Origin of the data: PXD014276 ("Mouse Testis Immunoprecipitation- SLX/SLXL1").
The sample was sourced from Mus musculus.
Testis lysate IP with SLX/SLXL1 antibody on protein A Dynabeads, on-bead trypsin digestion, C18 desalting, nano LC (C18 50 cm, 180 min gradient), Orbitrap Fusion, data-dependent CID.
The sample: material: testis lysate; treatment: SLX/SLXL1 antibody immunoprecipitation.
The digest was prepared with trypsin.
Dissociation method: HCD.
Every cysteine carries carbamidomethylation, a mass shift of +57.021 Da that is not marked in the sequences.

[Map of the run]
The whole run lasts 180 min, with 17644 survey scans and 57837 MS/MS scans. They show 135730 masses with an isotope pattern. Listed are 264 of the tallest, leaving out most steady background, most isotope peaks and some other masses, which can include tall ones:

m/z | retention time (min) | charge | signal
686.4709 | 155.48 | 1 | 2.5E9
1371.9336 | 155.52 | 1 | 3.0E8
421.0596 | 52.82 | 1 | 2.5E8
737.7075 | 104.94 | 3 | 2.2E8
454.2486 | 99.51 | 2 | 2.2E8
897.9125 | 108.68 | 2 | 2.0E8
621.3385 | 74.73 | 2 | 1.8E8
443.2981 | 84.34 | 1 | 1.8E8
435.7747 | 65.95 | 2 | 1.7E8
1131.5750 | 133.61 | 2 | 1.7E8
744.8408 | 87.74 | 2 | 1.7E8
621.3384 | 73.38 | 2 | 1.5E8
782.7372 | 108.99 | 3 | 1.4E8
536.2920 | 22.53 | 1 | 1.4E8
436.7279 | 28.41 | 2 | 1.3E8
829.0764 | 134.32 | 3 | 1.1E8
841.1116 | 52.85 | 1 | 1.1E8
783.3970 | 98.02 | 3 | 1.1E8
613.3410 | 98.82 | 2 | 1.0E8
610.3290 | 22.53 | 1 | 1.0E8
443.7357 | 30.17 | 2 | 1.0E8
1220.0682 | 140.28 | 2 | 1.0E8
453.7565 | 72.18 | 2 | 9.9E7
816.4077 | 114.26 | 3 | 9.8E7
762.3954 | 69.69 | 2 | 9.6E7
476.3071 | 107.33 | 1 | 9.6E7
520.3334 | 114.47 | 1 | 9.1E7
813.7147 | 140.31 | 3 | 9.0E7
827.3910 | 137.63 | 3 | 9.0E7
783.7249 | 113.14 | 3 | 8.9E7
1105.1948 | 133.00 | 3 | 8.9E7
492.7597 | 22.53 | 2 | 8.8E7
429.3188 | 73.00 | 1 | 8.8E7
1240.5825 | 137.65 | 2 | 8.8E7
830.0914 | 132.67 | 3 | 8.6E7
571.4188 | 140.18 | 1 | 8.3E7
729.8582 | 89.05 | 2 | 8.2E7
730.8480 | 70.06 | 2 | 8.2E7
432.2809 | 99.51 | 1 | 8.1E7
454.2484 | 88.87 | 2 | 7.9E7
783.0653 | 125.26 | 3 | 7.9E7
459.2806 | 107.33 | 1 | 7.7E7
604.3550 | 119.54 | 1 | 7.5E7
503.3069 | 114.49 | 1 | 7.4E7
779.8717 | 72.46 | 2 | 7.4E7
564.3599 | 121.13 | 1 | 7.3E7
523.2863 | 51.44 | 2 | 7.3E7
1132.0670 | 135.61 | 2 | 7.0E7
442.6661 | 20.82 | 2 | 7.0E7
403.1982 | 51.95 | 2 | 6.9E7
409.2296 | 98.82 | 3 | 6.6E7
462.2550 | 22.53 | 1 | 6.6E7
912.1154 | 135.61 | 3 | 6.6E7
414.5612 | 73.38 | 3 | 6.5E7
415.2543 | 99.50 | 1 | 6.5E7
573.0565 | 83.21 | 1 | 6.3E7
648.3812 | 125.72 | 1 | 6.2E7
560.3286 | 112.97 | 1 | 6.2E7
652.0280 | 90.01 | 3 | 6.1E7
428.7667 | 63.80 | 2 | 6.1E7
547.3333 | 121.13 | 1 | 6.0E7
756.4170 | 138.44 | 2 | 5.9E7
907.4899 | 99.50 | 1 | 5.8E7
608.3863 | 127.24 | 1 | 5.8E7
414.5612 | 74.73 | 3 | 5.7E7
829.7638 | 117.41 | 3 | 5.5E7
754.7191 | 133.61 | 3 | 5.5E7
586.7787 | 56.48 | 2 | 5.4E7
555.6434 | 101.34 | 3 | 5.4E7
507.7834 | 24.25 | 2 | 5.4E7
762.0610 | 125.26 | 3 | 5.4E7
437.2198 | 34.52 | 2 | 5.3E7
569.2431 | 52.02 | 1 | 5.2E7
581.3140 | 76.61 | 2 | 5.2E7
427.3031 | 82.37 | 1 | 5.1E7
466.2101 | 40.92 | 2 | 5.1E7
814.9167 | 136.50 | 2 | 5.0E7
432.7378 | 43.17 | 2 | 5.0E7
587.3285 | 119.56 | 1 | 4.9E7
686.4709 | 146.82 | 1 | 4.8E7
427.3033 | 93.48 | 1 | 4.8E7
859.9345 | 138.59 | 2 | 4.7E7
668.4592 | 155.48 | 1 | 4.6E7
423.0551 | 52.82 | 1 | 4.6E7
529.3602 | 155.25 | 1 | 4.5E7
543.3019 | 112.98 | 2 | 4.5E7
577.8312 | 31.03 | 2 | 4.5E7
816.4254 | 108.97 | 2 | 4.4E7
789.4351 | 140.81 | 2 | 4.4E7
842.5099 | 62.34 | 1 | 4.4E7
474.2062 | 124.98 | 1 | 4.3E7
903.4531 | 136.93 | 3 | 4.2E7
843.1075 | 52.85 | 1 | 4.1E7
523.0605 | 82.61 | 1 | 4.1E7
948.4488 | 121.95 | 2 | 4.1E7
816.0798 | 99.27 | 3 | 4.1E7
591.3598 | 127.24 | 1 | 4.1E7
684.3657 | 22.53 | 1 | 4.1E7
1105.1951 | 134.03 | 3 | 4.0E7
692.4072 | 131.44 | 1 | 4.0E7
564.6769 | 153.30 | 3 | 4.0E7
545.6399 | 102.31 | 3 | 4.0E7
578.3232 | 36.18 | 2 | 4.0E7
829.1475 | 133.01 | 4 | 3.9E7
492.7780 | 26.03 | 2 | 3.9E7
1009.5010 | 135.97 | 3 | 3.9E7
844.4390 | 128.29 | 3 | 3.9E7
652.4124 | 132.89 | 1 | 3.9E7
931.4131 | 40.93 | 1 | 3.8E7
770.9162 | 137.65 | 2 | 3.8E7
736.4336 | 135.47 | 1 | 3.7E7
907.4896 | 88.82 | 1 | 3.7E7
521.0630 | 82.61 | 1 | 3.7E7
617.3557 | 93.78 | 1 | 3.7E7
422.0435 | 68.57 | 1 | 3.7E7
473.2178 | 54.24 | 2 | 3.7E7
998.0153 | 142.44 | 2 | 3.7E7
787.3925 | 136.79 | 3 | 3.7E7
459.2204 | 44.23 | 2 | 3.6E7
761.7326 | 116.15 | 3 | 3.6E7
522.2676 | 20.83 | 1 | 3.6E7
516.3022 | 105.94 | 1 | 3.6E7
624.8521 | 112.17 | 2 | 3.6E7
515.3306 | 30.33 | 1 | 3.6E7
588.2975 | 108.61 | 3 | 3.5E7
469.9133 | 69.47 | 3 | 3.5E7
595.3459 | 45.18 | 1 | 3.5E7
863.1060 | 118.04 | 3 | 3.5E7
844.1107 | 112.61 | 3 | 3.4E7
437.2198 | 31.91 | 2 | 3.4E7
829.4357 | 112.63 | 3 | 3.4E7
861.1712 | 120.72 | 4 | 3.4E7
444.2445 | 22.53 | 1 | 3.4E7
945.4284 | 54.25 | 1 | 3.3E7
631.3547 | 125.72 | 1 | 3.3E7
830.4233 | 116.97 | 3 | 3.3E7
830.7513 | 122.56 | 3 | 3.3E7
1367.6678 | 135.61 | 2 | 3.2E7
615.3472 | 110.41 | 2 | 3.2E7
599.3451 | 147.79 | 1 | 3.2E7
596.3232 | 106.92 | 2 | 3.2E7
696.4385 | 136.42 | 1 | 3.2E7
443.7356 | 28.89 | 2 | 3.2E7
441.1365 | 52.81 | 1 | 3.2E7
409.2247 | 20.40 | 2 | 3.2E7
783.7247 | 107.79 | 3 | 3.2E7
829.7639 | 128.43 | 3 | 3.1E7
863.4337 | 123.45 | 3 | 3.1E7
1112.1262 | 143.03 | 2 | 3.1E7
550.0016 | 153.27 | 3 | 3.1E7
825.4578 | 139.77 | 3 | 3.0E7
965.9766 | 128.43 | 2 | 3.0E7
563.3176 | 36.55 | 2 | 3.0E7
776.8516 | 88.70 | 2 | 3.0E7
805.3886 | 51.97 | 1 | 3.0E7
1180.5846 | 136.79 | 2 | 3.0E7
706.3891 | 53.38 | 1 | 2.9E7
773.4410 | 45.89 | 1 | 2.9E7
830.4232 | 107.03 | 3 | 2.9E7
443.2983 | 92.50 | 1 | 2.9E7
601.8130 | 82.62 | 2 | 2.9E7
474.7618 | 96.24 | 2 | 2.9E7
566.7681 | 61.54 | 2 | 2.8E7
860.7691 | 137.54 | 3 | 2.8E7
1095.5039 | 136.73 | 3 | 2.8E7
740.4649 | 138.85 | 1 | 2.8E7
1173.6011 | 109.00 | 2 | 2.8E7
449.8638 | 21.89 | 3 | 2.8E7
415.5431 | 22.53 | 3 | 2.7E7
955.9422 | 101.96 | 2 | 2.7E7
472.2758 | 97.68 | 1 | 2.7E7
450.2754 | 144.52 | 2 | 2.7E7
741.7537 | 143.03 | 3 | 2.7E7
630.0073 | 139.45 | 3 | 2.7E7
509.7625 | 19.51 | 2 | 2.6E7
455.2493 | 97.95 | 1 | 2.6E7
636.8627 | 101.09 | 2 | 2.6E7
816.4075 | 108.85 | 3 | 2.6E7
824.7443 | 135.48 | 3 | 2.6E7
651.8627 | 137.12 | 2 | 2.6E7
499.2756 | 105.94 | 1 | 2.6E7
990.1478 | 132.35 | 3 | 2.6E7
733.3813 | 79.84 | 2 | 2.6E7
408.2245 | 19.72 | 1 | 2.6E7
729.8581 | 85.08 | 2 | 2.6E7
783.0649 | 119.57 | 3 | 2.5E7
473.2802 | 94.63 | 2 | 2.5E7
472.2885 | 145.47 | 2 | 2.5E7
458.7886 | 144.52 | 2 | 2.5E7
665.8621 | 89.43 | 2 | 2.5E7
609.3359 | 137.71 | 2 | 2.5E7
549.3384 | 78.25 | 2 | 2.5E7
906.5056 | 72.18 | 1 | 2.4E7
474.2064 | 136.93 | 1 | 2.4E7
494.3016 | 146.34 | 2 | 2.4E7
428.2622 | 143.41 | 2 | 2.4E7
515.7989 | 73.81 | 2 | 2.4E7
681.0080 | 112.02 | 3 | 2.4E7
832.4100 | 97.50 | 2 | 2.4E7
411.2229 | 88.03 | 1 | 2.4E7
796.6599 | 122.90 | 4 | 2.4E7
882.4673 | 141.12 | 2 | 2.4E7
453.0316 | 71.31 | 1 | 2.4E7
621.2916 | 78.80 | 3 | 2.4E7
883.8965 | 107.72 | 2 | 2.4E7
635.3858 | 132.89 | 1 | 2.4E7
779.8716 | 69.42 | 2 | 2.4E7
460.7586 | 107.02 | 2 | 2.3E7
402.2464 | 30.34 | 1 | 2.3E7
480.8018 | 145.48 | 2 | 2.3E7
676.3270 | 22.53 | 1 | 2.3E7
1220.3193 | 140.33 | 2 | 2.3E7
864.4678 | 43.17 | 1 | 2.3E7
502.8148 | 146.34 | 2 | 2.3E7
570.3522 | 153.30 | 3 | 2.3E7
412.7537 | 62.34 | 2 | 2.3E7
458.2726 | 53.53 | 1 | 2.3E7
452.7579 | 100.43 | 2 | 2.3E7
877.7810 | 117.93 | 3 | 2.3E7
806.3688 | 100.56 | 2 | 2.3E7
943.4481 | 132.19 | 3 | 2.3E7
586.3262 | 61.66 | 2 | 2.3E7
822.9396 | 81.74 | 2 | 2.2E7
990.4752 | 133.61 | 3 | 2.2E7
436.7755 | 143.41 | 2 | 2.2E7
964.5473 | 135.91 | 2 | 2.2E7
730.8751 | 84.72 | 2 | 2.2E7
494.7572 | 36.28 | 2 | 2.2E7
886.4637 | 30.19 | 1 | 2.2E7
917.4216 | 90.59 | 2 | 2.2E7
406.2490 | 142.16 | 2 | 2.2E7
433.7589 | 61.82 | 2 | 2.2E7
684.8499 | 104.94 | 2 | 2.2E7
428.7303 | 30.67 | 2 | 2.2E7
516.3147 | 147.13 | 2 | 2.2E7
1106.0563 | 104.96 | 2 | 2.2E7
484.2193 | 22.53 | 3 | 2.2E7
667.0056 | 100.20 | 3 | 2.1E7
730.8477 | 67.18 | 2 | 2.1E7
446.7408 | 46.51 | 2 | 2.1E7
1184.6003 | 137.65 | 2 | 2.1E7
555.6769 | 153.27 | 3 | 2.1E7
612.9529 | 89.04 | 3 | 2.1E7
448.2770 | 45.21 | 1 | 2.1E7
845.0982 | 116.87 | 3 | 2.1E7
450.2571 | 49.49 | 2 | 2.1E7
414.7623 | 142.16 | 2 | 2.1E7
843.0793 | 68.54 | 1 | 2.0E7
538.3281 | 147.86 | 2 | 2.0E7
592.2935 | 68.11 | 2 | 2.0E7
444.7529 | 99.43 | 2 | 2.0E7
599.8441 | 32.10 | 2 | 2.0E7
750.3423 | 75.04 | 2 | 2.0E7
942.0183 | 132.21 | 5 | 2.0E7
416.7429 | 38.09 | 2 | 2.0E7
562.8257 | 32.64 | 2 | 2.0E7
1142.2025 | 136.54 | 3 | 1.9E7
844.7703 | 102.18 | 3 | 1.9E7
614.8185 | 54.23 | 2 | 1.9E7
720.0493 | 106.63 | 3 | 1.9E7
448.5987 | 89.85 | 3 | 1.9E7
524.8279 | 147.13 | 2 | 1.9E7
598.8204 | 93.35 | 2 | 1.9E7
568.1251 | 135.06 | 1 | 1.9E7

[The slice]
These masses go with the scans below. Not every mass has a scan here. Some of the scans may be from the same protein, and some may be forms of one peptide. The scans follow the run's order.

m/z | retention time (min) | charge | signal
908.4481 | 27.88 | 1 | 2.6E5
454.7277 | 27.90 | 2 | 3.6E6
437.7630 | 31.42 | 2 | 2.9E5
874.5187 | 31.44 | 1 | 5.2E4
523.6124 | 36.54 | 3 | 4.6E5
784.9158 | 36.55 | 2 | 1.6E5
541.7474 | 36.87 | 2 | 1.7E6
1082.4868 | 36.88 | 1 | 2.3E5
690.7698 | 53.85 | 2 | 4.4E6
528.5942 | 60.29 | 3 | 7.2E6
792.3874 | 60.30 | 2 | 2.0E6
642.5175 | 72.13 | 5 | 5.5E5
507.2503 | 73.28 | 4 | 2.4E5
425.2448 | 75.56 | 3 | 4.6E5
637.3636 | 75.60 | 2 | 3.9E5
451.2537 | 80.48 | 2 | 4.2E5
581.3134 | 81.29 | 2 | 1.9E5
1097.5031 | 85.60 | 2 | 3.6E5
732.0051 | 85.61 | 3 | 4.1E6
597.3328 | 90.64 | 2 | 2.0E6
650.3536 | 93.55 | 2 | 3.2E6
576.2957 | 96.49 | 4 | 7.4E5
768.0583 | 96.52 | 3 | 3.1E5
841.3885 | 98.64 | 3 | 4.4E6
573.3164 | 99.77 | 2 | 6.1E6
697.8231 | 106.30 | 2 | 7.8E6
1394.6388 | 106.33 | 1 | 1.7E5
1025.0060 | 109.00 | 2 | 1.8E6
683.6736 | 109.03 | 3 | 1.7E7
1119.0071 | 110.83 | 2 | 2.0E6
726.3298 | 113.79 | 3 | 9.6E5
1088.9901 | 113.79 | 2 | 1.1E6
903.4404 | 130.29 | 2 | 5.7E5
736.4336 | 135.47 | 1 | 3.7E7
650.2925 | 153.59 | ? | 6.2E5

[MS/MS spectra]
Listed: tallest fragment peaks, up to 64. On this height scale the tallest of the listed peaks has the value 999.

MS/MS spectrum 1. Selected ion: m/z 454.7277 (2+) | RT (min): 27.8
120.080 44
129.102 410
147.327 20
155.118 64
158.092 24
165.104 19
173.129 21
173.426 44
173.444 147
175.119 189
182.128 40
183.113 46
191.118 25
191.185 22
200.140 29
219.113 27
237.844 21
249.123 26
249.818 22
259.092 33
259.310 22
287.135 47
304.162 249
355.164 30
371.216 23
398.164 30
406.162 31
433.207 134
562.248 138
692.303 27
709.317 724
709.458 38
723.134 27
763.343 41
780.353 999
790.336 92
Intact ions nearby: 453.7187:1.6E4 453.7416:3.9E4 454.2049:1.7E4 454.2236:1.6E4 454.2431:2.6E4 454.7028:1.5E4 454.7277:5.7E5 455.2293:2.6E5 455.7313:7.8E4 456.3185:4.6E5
What each peak is: y1 = 175.12; y2 = 304.16; y3 = 433.21; y4 = 562.25; y5 = 709.32; y5(2+) = 355.16; y6 = 780.35; b2 = 200.14; y1-17 = 158.09; y2-17 = 287.14; b2-18 = 182.13; b2-17 = 183.11; internal AF-28 = 191.12; internal AF = 219.11; internal EE = 259.09; internal FEE = 406.16; F immonium = 120.08
Match: KAFEEER
Estimated confidence: 0.99

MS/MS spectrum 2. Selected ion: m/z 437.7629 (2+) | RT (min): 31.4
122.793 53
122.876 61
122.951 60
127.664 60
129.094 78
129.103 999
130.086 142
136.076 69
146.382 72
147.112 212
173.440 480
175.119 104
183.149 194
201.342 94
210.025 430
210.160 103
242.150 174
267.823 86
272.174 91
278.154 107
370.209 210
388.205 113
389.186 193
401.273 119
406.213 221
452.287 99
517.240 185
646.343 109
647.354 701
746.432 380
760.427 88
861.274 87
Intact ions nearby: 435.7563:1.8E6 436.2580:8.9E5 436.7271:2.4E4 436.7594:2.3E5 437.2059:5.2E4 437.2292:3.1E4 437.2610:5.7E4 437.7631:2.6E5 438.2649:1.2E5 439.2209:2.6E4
What each peak is: y1 = 147.11; y2 = 278.15; y3 = 406.21; y5 = 647.35; y6 = 746.43; y1-18 = 129.10; y1-17 = 130.09; y3-18 = 388.21; y3-17 = 389.19; y4-17 = 517.24; b2-18 = 210.16; b4-17 = 452.29; internal LQQ = 370.21
Match: KVLQQMK
Estimated confidence: 0.95

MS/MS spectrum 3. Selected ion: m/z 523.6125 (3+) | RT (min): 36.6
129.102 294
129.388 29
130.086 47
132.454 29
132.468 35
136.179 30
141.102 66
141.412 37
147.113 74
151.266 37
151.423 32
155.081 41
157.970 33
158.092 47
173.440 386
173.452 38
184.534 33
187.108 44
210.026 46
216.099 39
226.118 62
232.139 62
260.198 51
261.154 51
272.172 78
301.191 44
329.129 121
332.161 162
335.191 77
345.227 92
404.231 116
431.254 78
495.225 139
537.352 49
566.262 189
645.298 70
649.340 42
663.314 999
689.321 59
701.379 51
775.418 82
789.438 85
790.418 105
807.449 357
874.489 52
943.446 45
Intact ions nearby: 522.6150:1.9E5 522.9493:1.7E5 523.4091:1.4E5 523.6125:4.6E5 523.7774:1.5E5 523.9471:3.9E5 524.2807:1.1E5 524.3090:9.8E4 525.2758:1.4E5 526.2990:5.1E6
What each peak is: y1 = 147.11; y3 = 335.19; y4 = 495.23; y5 = 566.26; y6 = 663.31; y6(2+) = 332.16; b8 = 807.45; b8(2+) = 404.23; y1-18 = 129.10; y1-17 = 130.09; y6-18 = 645.30; b8-18 = 789.44; b8-17 = 790.42; internal SV = 187.11; internal PAC = 329.13
Match: KLHSVANGVPACTSK
Estimated confidence: 0.90

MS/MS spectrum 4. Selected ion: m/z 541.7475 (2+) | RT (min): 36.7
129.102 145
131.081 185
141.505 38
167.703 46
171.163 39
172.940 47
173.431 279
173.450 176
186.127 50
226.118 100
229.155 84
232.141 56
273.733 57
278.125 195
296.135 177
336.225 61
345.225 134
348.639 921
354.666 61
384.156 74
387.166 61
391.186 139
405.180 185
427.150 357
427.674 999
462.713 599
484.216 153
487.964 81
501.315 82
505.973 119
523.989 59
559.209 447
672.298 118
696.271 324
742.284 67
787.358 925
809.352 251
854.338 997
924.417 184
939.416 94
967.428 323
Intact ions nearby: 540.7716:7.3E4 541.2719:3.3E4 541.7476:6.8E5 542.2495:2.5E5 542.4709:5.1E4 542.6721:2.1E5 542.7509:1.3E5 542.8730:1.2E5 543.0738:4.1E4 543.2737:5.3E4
What each peak is: y2 = 229.16; y7 = 787.36; y8 = 924.42; y8(2+) = 462.71; b3 = 296.14; b8 = 854.34; b8(2+) = 427.67; b9 = 967.43; b9(2+) = 484.22; b3-18 = 278.13; a2 = 131.08
Match: SAHGDRDDLP
Estimated confidence: 0.90

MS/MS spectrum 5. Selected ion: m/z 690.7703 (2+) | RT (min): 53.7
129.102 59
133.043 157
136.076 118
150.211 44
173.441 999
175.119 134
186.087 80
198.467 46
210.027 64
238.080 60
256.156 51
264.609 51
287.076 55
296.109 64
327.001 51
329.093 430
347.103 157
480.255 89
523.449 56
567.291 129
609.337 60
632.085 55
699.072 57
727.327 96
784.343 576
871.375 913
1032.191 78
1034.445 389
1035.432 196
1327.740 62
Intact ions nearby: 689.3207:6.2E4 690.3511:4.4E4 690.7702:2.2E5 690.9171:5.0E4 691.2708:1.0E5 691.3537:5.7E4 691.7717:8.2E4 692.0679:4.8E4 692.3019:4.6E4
What each peak is: y1 = 175.12; y4 = 480.26; y5 = 567.29; y6 = 727.33; y7 = 784.34; y8 = 871.38; y9 = 1034.45; b3 = 347.10; b3-18 = 329.09; C(cam) immonium = 133.04; Y immonium = 136.08
Match: EGCYSGCSSAFR
Estimated confidence: 0.99

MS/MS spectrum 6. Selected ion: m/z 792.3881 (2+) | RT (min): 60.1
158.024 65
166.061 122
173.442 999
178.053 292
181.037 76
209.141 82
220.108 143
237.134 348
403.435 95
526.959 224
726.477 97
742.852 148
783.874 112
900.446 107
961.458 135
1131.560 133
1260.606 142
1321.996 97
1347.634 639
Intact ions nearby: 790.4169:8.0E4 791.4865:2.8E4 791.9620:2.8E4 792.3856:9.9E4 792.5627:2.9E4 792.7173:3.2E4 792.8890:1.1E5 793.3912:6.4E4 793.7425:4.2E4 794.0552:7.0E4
What each peak is: y8 = 961.46; y10 = 1131.56; y11 = 1260.61; y12 = 1347.63; y13(2+) = 742.85; b2 = 237.13; a2 = 209.14; precursor-17(2+) = 783.87
Match: VHSEGLNEEDVISR
Estimated confidence: 0.90

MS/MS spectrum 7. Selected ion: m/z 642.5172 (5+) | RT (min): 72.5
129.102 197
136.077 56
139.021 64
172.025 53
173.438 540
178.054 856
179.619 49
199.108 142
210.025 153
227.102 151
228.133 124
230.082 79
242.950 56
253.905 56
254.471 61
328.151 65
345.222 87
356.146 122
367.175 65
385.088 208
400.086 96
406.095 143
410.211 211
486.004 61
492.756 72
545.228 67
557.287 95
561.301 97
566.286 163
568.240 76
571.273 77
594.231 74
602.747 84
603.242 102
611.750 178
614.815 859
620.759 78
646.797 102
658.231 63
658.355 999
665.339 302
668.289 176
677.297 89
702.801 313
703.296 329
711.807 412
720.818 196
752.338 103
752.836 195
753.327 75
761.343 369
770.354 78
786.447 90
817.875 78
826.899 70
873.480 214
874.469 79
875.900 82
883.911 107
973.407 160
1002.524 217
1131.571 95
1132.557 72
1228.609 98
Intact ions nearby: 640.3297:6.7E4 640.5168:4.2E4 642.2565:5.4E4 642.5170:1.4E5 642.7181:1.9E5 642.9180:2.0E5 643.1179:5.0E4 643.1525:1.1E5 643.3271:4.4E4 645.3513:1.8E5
What each peak is: y3 = 345.22; y5 = 561.30; y6 = 658.36; y7 = 786.45; y8 = 873.48; y9 = 1002.52; y10 = 1131.57; y10(2+) = 566.29; y11 = 1228.61; y11(2+) = 614.82; y11(3+) = 410.21; y12(2+) = 665.34; y15(3+) = 557.29; b3 = 367.18; b9(3+) = 356.15; b11(2+) = 620.76; b12(2+) = 677.30; b13(2+) = 720.82; b14(2+) = 770.35; b15(2+) = 826.90; b16(2+) = 883.91; y9-18(2+) = 492.76; b10-18(2+) = 568.24; b11-18(2+) = 611.75; b12-18(2+) = 668.29; b13-18(2+) = 711.81; b14-18(2+) = 761.34; b15-18(2+) = 817.88; internal TP = 199.11; internal PE = 227.10; internal LN = 228.13; internal TPE = 328.15; internal PEESK = 571.27
Match: QTHSCVSEHSSISVLNITPEESKPSEVAR
Estimated confidence: 0.99

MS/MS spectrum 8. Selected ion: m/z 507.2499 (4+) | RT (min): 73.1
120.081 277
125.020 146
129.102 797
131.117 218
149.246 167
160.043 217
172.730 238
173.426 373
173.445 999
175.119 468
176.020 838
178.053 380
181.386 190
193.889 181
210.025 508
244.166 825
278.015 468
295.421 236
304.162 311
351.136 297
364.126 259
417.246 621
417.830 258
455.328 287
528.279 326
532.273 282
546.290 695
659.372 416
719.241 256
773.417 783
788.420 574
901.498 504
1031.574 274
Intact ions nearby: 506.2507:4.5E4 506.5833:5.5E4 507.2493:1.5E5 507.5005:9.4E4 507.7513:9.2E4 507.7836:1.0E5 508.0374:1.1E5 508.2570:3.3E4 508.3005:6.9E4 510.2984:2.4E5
What each peak is: y1 = 175.12; y2 = 304.16; y3 = 417.25; y4 = 546.29; y5 = 659.37; y6 = 788.42; y7 = 901.50; y4-18 = 528.28; b3-17 = 364.13
Match: QDHEQETEKLELEIER
Estimated confidence: 0.90

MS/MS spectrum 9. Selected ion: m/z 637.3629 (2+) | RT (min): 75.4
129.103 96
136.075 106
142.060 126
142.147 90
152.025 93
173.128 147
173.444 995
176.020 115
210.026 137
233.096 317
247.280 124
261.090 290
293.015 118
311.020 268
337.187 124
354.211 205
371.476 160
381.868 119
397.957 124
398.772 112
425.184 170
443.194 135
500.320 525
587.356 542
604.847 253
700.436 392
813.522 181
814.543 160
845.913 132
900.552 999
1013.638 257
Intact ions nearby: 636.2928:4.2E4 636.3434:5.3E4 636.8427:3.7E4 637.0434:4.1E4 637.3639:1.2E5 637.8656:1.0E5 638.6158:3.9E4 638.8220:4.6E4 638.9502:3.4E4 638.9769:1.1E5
What each peak is: y4 = 500.32; y5 = 587.36; y6 = 700.44; y7 = 813.52; y8 = 900.55; y9 = 1013.64; b2 = 261.09; y1-18 = 129.10; b4-18 = 443.19; a2 = 233.10; internal PQK = 354.21
Match: EMISLLSPQKK
Estimated confidence: 0.99

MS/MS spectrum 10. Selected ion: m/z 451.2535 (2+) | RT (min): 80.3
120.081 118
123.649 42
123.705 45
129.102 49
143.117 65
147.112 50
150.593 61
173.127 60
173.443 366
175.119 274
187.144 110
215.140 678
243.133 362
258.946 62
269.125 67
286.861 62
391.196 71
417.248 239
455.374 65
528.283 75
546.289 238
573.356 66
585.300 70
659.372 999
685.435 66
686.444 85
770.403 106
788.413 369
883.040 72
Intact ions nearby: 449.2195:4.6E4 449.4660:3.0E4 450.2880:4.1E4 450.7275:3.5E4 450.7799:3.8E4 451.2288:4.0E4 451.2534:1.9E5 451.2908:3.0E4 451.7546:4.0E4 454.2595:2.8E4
Against scan 8, this peptide measures about 1124.48 Da lighter. Shared peaks include that scan's y1, y3, y4, y5 and y6.
What each peak is: y1 = 175.12; y3 = 417.25; y4 = 546.29; y5 = 659.37; y6 = 788.41; b2 = 243.13; y4-18 = 528.28; y6-18 = 770.40; a2 = 215.14
Match: LELEIER
Estimated confidence: 0.95

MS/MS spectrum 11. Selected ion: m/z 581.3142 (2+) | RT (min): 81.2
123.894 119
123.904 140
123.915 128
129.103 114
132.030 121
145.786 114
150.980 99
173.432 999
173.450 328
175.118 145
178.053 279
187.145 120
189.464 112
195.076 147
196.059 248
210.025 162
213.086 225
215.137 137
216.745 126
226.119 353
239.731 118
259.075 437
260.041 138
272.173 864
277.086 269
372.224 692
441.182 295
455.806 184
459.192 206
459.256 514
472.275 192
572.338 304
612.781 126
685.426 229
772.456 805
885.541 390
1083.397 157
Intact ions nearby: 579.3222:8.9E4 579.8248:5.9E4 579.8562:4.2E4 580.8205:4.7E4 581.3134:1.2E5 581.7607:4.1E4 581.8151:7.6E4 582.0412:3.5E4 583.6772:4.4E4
What each peak is: y3 = 372.22; y4 = 459.26; y5 = 572.34; y6 = 685.43; y7 = 772.46; y8 = 885.54; b2 = 277.09; y1-18 = 129.10; b2-64 = 213.09; b2-18 = 259.08; b4-18 = 459.19
Match: EM(+15.99)ISLLSPQK
Estimated confidence: 0.99

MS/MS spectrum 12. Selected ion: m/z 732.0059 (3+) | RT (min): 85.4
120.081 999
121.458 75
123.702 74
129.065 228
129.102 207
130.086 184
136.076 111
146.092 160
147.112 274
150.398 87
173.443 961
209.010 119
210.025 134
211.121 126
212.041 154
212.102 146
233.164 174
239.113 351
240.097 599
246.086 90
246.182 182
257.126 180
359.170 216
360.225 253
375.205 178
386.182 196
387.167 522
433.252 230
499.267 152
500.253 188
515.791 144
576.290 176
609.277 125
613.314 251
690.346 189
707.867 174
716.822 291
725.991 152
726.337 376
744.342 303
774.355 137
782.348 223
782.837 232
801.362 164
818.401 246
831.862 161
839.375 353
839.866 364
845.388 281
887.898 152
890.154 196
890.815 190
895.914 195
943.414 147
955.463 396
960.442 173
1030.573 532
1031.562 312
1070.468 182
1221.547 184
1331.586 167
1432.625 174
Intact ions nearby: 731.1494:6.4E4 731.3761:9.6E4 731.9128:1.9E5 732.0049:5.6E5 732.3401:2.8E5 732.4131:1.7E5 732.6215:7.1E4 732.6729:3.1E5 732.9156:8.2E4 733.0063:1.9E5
What each peak is: y1 = 147.11; y2 = 246.18; y3 = 360.23; y5 = 576.29; y6 = 690.35; y7 = 818.40; y8 = 955.46; y9 = 1070.47; y10(2+) = 609.28; y11 = 1331.59; y12 = 1432.63; y12(2+) = 716.82; y13(2+) = 782.35; y14(2+) = 839.38; y15(2+) = 895.91; b2 = 257.13; y1-18 = 129.10; y1-17 = 130.09; y7-17 = 801.36; b2-18 = 239.11; b2-17 = 240.10; b3-18 = 386.18; b3-17 = 387.17; b4-18 = 499.27; b4-17 = 500.25; b5-18 = 613.31; b6-18 = 744.34; b7-18 = 845.39; b8-17 = 960.44; b10-18 = 1221.55; precursor-18(3+) = 725.99; precursor-17(3+) = 726.34; internal FLN = 375.21; F immonium = 120.08
Match: QQFLNMTNFDHQNSENVK
Estimated confidence: 0.99

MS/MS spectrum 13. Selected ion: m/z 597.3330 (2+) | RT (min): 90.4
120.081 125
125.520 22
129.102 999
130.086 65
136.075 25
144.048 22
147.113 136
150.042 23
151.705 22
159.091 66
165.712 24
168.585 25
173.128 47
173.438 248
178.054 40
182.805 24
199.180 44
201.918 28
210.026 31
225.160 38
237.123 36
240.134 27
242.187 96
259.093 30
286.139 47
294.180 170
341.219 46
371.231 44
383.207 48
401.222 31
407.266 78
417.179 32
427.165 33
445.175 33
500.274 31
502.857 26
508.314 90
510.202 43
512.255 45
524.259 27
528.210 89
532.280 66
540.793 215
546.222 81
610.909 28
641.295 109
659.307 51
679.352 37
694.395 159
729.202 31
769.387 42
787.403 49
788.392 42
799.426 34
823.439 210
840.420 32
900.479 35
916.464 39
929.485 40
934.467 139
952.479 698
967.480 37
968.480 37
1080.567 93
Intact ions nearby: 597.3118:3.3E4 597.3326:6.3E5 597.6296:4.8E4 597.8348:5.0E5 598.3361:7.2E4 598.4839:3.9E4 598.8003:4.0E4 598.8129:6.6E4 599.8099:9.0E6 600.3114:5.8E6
What each peak is: y1 = 147.11; y2 = 294.18; y3 = 407.27; y4 = 508.31; y5 = 694.40; y6 = 823.44; y7 = 952.48; y8 = 1080.57; y8(2+) = 540.79; b2 = 242.19; b3 = 371.23; b4 = 500.27; b6 = 787.40; b7 = 900.48; y1-18 = 129.10; y1-17 = 130.09; y7-18 = 934.47; y8-17(2+) = 532.28; b2-17 = 225.16; b6-18 = 769.39; internal EE = 259.09; internal WTL-18 = 383.21; internal WTL = 401.22; internal EWT = 417.18; internal EEW-18 = 427.17; internal EEW = 445.18; internal EEWT = 546.22; F immonium = 120.08; W immonium = 159.09
Match: LKEEWTLFK
Estimated confidence: 0.99

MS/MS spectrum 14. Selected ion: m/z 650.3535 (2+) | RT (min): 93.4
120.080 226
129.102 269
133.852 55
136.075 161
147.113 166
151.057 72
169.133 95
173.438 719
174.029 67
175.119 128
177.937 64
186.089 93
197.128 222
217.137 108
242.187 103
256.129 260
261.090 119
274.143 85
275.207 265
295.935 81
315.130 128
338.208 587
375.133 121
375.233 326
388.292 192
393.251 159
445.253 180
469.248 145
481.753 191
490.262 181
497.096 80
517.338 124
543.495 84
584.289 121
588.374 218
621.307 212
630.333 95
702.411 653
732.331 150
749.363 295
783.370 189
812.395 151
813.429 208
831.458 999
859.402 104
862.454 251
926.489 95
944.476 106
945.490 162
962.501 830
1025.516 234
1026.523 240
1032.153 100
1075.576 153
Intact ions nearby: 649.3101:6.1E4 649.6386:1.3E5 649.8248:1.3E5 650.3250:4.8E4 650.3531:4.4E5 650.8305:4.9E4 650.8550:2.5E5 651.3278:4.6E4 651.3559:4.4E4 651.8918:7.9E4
What each peak is: y1 = 147.11; y2 = 275.21; y3 = 388.29; y4 = 517.34; y5 = 588.37; y6 = 702.41; y7 = 831.46; y8 = 962.50; y8(2+) = 481.75; y9 = 1075.58; b3 = 338.21; b4 = 469.25; b7 = 783.37; y1-18 = 129.10; y8-18 = 944.48; a2 = 197.13; internal NA = 186.09; internal LK = 242.19; internal ME = 261.09; internal ENA = 315.13; internal MEN = 375.13
Match: (-17.03)-QILMENAELKK
Estimated confidence: 0.99

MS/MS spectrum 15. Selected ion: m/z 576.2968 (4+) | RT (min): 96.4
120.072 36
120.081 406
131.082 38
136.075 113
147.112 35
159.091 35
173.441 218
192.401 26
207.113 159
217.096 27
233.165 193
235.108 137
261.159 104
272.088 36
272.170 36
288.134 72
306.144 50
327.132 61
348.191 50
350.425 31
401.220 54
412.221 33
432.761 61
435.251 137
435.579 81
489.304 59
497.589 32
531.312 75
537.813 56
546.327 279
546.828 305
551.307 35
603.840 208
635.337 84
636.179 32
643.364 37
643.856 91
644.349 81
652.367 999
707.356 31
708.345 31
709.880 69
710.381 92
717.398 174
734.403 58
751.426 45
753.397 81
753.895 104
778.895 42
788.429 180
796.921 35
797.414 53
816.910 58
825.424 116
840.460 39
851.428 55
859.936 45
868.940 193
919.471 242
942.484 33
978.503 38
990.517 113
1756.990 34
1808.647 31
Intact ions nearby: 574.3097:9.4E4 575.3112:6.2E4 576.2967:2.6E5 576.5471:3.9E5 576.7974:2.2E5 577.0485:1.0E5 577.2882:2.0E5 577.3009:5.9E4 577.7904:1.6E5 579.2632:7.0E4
What each peak is: y2 = 272.17; y5 = 652.37; y6 = 751.43; y7(2+) = 432.76; y8(2+) = 489.30; y9(2+) = 546.33; y10(2+) = 603.84; y11(3+) = 435.25; y12(2+) = 709.88; y13(2+) = 753.40; y14(2+) = 796.92; y15(2+) = 825.42; y16(2+) = 868.94; y17(2+) = 942.48; b2 = 261.16; b3 = 348.19; y5-17 = 635.34; y6-17 = 734.40; y9-17(2+) = 537.81; y11-18(2+) = 643.36; y11-17(2+) = 643.86; y15-17(2+) = 816.91; y16-18(2+) = 859.94; b4-18 = 401.22; a2 = 233.17; internal FS-28 = 207.11; internal FS-18 = 217.10; internal FS = 235.11; internal FSA-18 = 288.13; internal FSA = 306.14; internal PDN = 327.13; F immonium = 120.08; y9(2+) isotope = 546.83; y12(2+) isotope = 710.38; y13(2+) isotope = 753.90
Match: LFSAFSGSSDPDNLIVHSRPR
Estimated confidence: 0.99

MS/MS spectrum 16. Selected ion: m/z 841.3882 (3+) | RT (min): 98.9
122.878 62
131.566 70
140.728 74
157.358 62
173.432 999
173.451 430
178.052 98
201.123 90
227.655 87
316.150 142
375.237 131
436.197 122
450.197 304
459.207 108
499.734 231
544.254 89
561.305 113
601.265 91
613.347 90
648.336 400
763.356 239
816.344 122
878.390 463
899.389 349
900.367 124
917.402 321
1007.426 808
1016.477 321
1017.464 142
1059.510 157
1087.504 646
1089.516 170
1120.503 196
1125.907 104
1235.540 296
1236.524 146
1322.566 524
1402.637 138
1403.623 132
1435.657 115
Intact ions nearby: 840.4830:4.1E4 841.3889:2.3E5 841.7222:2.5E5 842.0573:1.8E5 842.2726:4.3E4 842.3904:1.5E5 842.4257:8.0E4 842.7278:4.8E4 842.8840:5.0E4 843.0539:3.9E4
What each peak is: y3 = 375.24; y5 = 561.31; y6 = 648.34; y7 = 763.36; y8 = 878.39; y9 = 1007.43; y10 = 1120.50; y11 = 1235.54; y12 = 1322.57; y13 = 1435.66; b5 = 601.27; b8 = 816.34; b9 = 917.40; b9(2+) = 459.21; b10 = 1016.48; b11 = 1087.50; b11(2+) = 544.25; b14 = 1402.64; y6-17(2+) = 316.15; b9-18 = 899.39; b9-17 = 900.37; b9-18(2+) = 450.20; b10-18(2+) = 499.73; a11 = 1059.51; internal TV = 201.12
Match: ERAEDGTGTVAISDIEDDSGELSR
Estimated confidence: 0.99

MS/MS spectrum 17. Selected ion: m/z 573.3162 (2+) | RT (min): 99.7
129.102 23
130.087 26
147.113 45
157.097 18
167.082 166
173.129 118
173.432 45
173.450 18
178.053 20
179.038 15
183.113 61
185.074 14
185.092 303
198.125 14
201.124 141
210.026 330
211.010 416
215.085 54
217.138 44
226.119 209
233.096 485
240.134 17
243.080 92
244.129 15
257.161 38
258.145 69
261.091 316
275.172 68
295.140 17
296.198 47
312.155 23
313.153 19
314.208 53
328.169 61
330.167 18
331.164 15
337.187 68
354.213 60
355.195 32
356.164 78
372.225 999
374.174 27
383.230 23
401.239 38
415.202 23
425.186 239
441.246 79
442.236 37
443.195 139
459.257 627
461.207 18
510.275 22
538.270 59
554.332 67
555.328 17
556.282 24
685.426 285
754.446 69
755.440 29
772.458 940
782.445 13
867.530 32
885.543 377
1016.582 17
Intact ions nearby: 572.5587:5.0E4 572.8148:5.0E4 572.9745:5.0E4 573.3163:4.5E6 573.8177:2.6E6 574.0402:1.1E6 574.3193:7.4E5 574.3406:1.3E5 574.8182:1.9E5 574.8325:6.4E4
Against scan 11, the neutral mass is about 16.00 Da lighter. Recurring here: scan 11's y3, y4, y6, y7 and y8. Shifted by that mass: scan 11's b2 to 261.09.
What each peak is: y1 = 147.11; y2 = 275.17; y3 = 372.23; y4 = 459.26; y6 = 685.43; y7 = 772.46; y8 = 885.54; y9 = 1016.58; b2 = 261.09; b3 = 374.17; b4 = 461.21; y1-18 = 129.10; y1-17 = 130.09; y2-18 = 257.16; y2-17 = 258.15; y3-18 = 354.21; y3-17 = 355.20; y4-18 = 441.25; y5-18 = 554.33; y7-18 = 754.45; y8-18 = 867.53; b2-18 = 243.08; b3-18 = 356.16; b4-18 = 443.20; b5-18 = 556.28; a2 = 233.10; internal SP-28 = 157.10; internal SP-18 = 167.08; internal IS-28 = 173.13; internal IS-18 = 183.11; internal SP = 185.09; internal PQ-28 = 198.13; internal IS = 201.12; internal PQ = 226.12; internal SPQ-18 = 295.14; internal ISL-18 = 296.20; internal SPQ = 313.15; internal ISL = 314.21; internal SLLS = 401.24
Match: EMISLLSPQK
Estimated confidence: 0.99

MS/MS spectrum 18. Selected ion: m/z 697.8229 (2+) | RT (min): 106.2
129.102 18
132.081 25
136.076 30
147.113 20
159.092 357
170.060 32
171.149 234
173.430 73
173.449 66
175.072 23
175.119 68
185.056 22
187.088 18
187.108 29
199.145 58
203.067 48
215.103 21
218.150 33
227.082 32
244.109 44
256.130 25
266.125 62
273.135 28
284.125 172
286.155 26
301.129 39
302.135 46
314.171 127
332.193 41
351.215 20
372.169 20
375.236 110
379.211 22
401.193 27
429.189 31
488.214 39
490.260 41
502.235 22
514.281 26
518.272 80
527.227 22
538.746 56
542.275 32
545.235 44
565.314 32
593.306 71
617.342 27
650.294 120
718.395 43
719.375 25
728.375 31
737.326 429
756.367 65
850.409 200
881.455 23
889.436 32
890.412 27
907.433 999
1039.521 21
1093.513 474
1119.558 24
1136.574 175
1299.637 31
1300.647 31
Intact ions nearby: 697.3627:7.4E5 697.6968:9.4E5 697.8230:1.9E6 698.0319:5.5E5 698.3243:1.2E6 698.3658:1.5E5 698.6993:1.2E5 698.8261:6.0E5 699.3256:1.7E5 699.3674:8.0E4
What each peak is: y1 = 175.12; y3 = 375.24; y4 = 490.26; y5 = 650.29; y6 = 737.33; y7 = 850.41; y8 = 907.43; y9 = 1093.51; b2 = 203.07; b3 = 302.14; b4 = 488.21; b5 = 545.24; y8-17 = 890.41; y9-17(2+) = 538.75; b2-18 = 185.06; b3-18 = 284.13; b5-18 = 527.23; a2 = 175.07; internal SV = 187.11; internal WG = 244.11; internal VW = 286.16; W immonium = 159.09
Match: DSVWGLSCDTVR
Estimated confidence: 0.99
Apparently also in the isolation window: VVDVIGAHYPGTYTVWNAK, charge 3, m/z 697.36; its peaks: y1 = 147.11; b2 = 199.15; y2 = 218.15; b3 = 314.17; y3 = 332.19; y4 = 518.27; y5 = 617.34; y6 = 718.40; y7 = 881.46; y9 = 1039.52; y10 = 1136.57; y11 = 1299.64

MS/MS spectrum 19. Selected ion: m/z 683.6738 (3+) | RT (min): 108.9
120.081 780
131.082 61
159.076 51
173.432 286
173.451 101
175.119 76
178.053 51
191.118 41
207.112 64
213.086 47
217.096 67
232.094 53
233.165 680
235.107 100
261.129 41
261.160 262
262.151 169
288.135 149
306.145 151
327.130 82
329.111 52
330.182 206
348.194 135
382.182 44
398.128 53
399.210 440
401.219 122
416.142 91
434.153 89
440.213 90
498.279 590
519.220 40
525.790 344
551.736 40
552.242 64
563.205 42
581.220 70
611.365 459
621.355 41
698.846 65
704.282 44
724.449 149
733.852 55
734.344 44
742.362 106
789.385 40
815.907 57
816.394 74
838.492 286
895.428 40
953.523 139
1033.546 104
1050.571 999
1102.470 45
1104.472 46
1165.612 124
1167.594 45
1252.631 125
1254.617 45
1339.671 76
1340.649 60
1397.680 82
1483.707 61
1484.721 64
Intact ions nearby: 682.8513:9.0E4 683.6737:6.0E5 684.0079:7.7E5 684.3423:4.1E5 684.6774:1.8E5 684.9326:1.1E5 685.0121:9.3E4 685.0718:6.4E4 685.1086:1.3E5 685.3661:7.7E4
Relative to scan 15, this peptide measures about 253.16 Da lighter. Recurring here: scan 15's b2 and b3. Moved by the same mass, divided by the ion's charge: scan 15's y5 to 399.21 (y3 here), y6 to 498.28 (y4 here), y15(2+) to 698.85 (y13(2+) here), y16(2+) to 742.36 (y14(2+) here), y17(2+) to 815.91 (y15(2+) here).
What each peak is: y1 = 175.12; y2 = 262.15; y3 = 399.21; y4 = 498.28; y5 = 611.37; y6 = 724.45; y7 = 838.49; y8 = 953.52; y9 = 1050.57; y9(2+) = 525.79; y10 = 1165.61; y11 = 1252.63; y12 = 1339.67; y13(2+) = 698.85; y14 = 1483.71; y14(2+) = 742.36; y15(2+) = 815.91; b2 = 261.16; b3 = 348.19; y3-17 = 382.18; y9-17 = 1033.55; y14-17(2+) = 733.85; b3-18 = 330.18; b4-18 = 401.22; a2 = 233.17; internal SA-28 = 131.08; internal SA = 159.08; internal FS-28 = 207.11; internal DP = 213.09; internal FS-18 = 217.10; internal SGS = 232.09; internal FS = 235.11; internal FSA-18 = 288.14; internal FSA = 306.15; internal PDN = 327.13; internal PDNL = 440.21; F immonium = 120.08; y14 isotope = 1484.72
Match: LFSAFSGSSDPDNLIVHSR
Estimated confidence: 0.99

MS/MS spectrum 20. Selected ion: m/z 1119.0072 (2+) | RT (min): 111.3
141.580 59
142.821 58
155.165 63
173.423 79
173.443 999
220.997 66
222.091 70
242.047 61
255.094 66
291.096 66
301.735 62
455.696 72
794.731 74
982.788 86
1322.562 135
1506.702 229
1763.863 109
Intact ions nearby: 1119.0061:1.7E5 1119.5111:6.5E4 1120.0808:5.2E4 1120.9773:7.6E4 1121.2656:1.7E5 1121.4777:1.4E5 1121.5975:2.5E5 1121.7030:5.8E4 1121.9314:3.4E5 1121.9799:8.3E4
What each peak is: y12 = 1322.56; y14 = 1506.70; y17 = 1763.86
Match: AEDGTGTVAISDIEDDSGELSR
Estimated confidence: 0.60
Next best: none of these (confidence 0.40)

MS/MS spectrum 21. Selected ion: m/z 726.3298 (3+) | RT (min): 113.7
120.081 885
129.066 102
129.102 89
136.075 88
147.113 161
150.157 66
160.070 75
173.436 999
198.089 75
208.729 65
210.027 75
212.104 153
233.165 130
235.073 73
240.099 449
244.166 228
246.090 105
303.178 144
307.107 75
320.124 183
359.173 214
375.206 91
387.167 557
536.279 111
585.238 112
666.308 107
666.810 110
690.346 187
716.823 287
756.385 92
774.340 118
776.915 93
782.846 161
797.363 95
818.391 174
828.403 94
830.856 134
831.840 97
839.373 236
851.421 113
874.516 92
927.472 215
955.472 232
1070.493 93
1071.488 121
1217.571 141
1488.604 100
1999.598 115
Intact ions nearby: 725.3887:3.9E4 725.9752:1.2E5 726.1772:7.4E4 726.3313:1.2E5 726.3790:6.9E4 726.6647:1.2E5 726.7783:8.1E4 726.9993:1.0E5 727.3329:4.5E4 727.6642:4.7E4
Relative to scan 12, the neutral mass is about 17.03 Da lighter. The peaks in common include scan 12's y1, y6, y7, y8, y9, y12(2+) and y14(2+). Moved by the same mass: scan 12's b2 to 240.10.
What each peak is: y1 = 147.11; y6 = 690.35; y7 = 818.39; y8 = 955.47; y9 = 1070.49; y10 = 1217.57; y11(2+) = 666.31; y12(2+) = 716.82; y14(2+) = 839.37; b2 = 240.10; b3 = 387.17; y1-18 = 129.10; y14-17(2+) = 830.86; a2 = 212.10; a3 = 359.17; internal NM = 246.09; internal FLN = 375.21; F immonium = 120.08; y11(2+) isotope = 666.81; y9 isotope = 1071.49
Match: (-17.03)-QQFLNMTNFDHQNSENVK
Estimated confidence: 0.99

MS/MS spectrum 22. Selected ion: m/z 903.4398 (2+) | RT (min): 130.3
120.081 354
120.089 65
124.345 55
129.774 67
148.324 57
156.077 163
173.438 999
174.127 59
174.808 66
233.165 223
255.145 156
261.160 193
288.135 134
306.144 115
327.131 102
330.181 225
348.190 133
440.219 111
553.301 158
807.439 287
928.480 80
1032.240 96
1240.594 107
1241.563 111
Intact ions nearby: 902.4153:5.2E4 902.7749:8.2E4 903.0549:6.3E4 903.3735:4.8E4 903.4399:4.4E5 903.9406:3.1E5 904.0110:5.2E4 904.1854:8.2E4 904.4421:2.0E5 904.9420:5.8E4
Relative to scan 19, the neutral mass is about 243.13 Da lighter. The peaks in common include that scan's b2 and b3. Moved by the same mass: scan 19's y3 to 156.08 (y1 here), y4 to 255.15 (y2 here), y9 to 807.44 (y7 here), y14 to 1240.59 (y12 here).
What each peak is: y1 = 156.08; y2 = 255.15; y7 = 807.44; y12 = 1240.59; b2 = 261.16; b3 = 348.19; b3-18 = 330.18; a2 = 233.17; internal FSA-18 = 288.14; internal FSA = 306.14; internal PDN = 327.13; internal PDNLI = 553.30; F immonium = 120.08
Match: LFSAFSGSSDPDNLIVH
Estimated confidence: 0.90

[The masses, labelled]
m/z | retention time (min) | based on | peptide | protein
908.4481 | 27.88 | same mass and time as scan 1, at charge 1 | KAFEEER | Ssx2ip
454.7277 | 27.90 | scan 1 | KAFEEER | Ssx2ip
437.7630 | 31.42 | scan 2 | KVLQQMK | Ssx2ip
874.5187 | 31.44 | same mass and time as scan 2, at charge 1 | KVLQQMK | Ssx2ip
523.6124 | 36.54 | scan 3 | KLHSVANGVPACTSK | Ssx2ip
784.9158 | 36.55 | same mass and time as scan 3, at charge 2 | KLHSVANGVPACTSK | Ssx2ip
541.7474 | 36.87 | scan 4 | SAHGDRDDLP | Ssx2ip
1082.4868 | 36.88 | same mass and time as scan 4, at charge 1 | SAHGDRDDLP | Ssx2ip
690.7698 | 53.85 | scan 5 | EGCYSGCSSAFR | Ssx2ip
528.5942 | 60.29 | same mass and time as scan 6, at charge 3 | VHSEGLNEEDVISR | Ssx2ip
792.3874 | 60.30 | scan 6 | VHSEGLNEEDVISR | Ssx2ip
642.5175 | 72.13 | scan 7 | QTHSCVSEHSSISVLNITPEESKPSEVAR | Ssx2ip
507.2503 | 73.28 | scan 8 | QDHEQETEKLELEIER | Ssx2ip
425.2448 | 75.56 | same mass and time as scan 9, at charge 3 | EMISLLSPQKK | Ssx2ip
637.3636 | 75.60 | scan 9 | EMISLLSPQKK | Ssx2ip
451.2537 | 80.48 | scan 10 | LELEIER | Ssx2ip
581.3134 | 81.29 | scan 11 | EM(+15.99)ISLLSPQK | Ssx2ip
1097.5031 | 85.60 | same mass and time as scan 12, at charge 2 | QQFLNMTNFDHQNSENVK | Ssx2ip
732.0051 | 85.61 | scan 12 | QQFLNMTNFDHQNSENVK | Ssx2ip
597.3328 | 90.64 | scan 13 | LKEEWTLFK | Ssx2ip
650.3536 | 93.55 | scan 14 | (-17.03)-QILMENAELKK | Ssx2ip
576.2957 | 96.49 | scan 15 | LFSAFSGSSDPDNLIVHSRPR | Ssx2ip
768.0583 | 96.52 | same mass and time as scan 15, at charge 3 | LFSAFSGSSDPDNLIVHSRPR | Ssx2ip
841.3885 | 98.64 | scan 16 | ERAEDGTGTVAISDIEDDSGELSR | Ssx2ip
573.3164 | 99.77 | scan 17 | EMISLLSPQK | Ssx2ip
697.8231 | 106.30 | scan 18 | DSVWGLSCDTVR | Ssx2ip
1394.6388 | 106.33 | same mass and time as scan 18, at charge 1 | DSVWGLSCDTVR | Ssx2ip
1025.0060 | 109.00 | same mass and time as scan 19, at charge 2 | LFSAFSGSSDPDNLIVHSR | Ssx2ip
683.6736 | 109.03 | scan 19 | LFSAFSGSSDPDNLIVHSR | Ssx2ip
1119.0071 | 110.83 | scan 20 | AEDGTGTVAISDIEDDSGELSR (uncertain) | Ssx2ip, if the peptide is right
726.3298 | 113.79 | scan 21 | (-17.03)-QQFLNMTNFDHQNSENVK | Ssx2ip
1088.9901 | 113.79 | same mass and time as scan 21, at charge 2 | (-17.03)-QQFLNMTNFDHQNSENVK | Ssx2ip
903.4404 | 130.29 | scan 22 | LFSAFSGSSDPDNLIVH | Ssx2ip
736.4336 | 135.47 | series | probably an ethoxylated polymer, one of a series 44.026 Da apart in neutral mass | -
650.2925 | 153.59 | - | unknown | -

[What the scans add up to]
- Scans 1, 2, 3, 4, 5, 6, 7, 8, 9, 10, 11, 12, 13, 14, 15, 16, 17, 18, 19, 21 and 22: 19 peptides of Afadin- and alpha-actinin-binding protein (Ssx2ip, Q8VC66). These scans cover residues 269-285, 287-297, 301-336, 364-393, 433-441, 466-472, 478-516, 519-533, 549-577 and 594-615 of its 615 residues. Scan 20 may belong here too.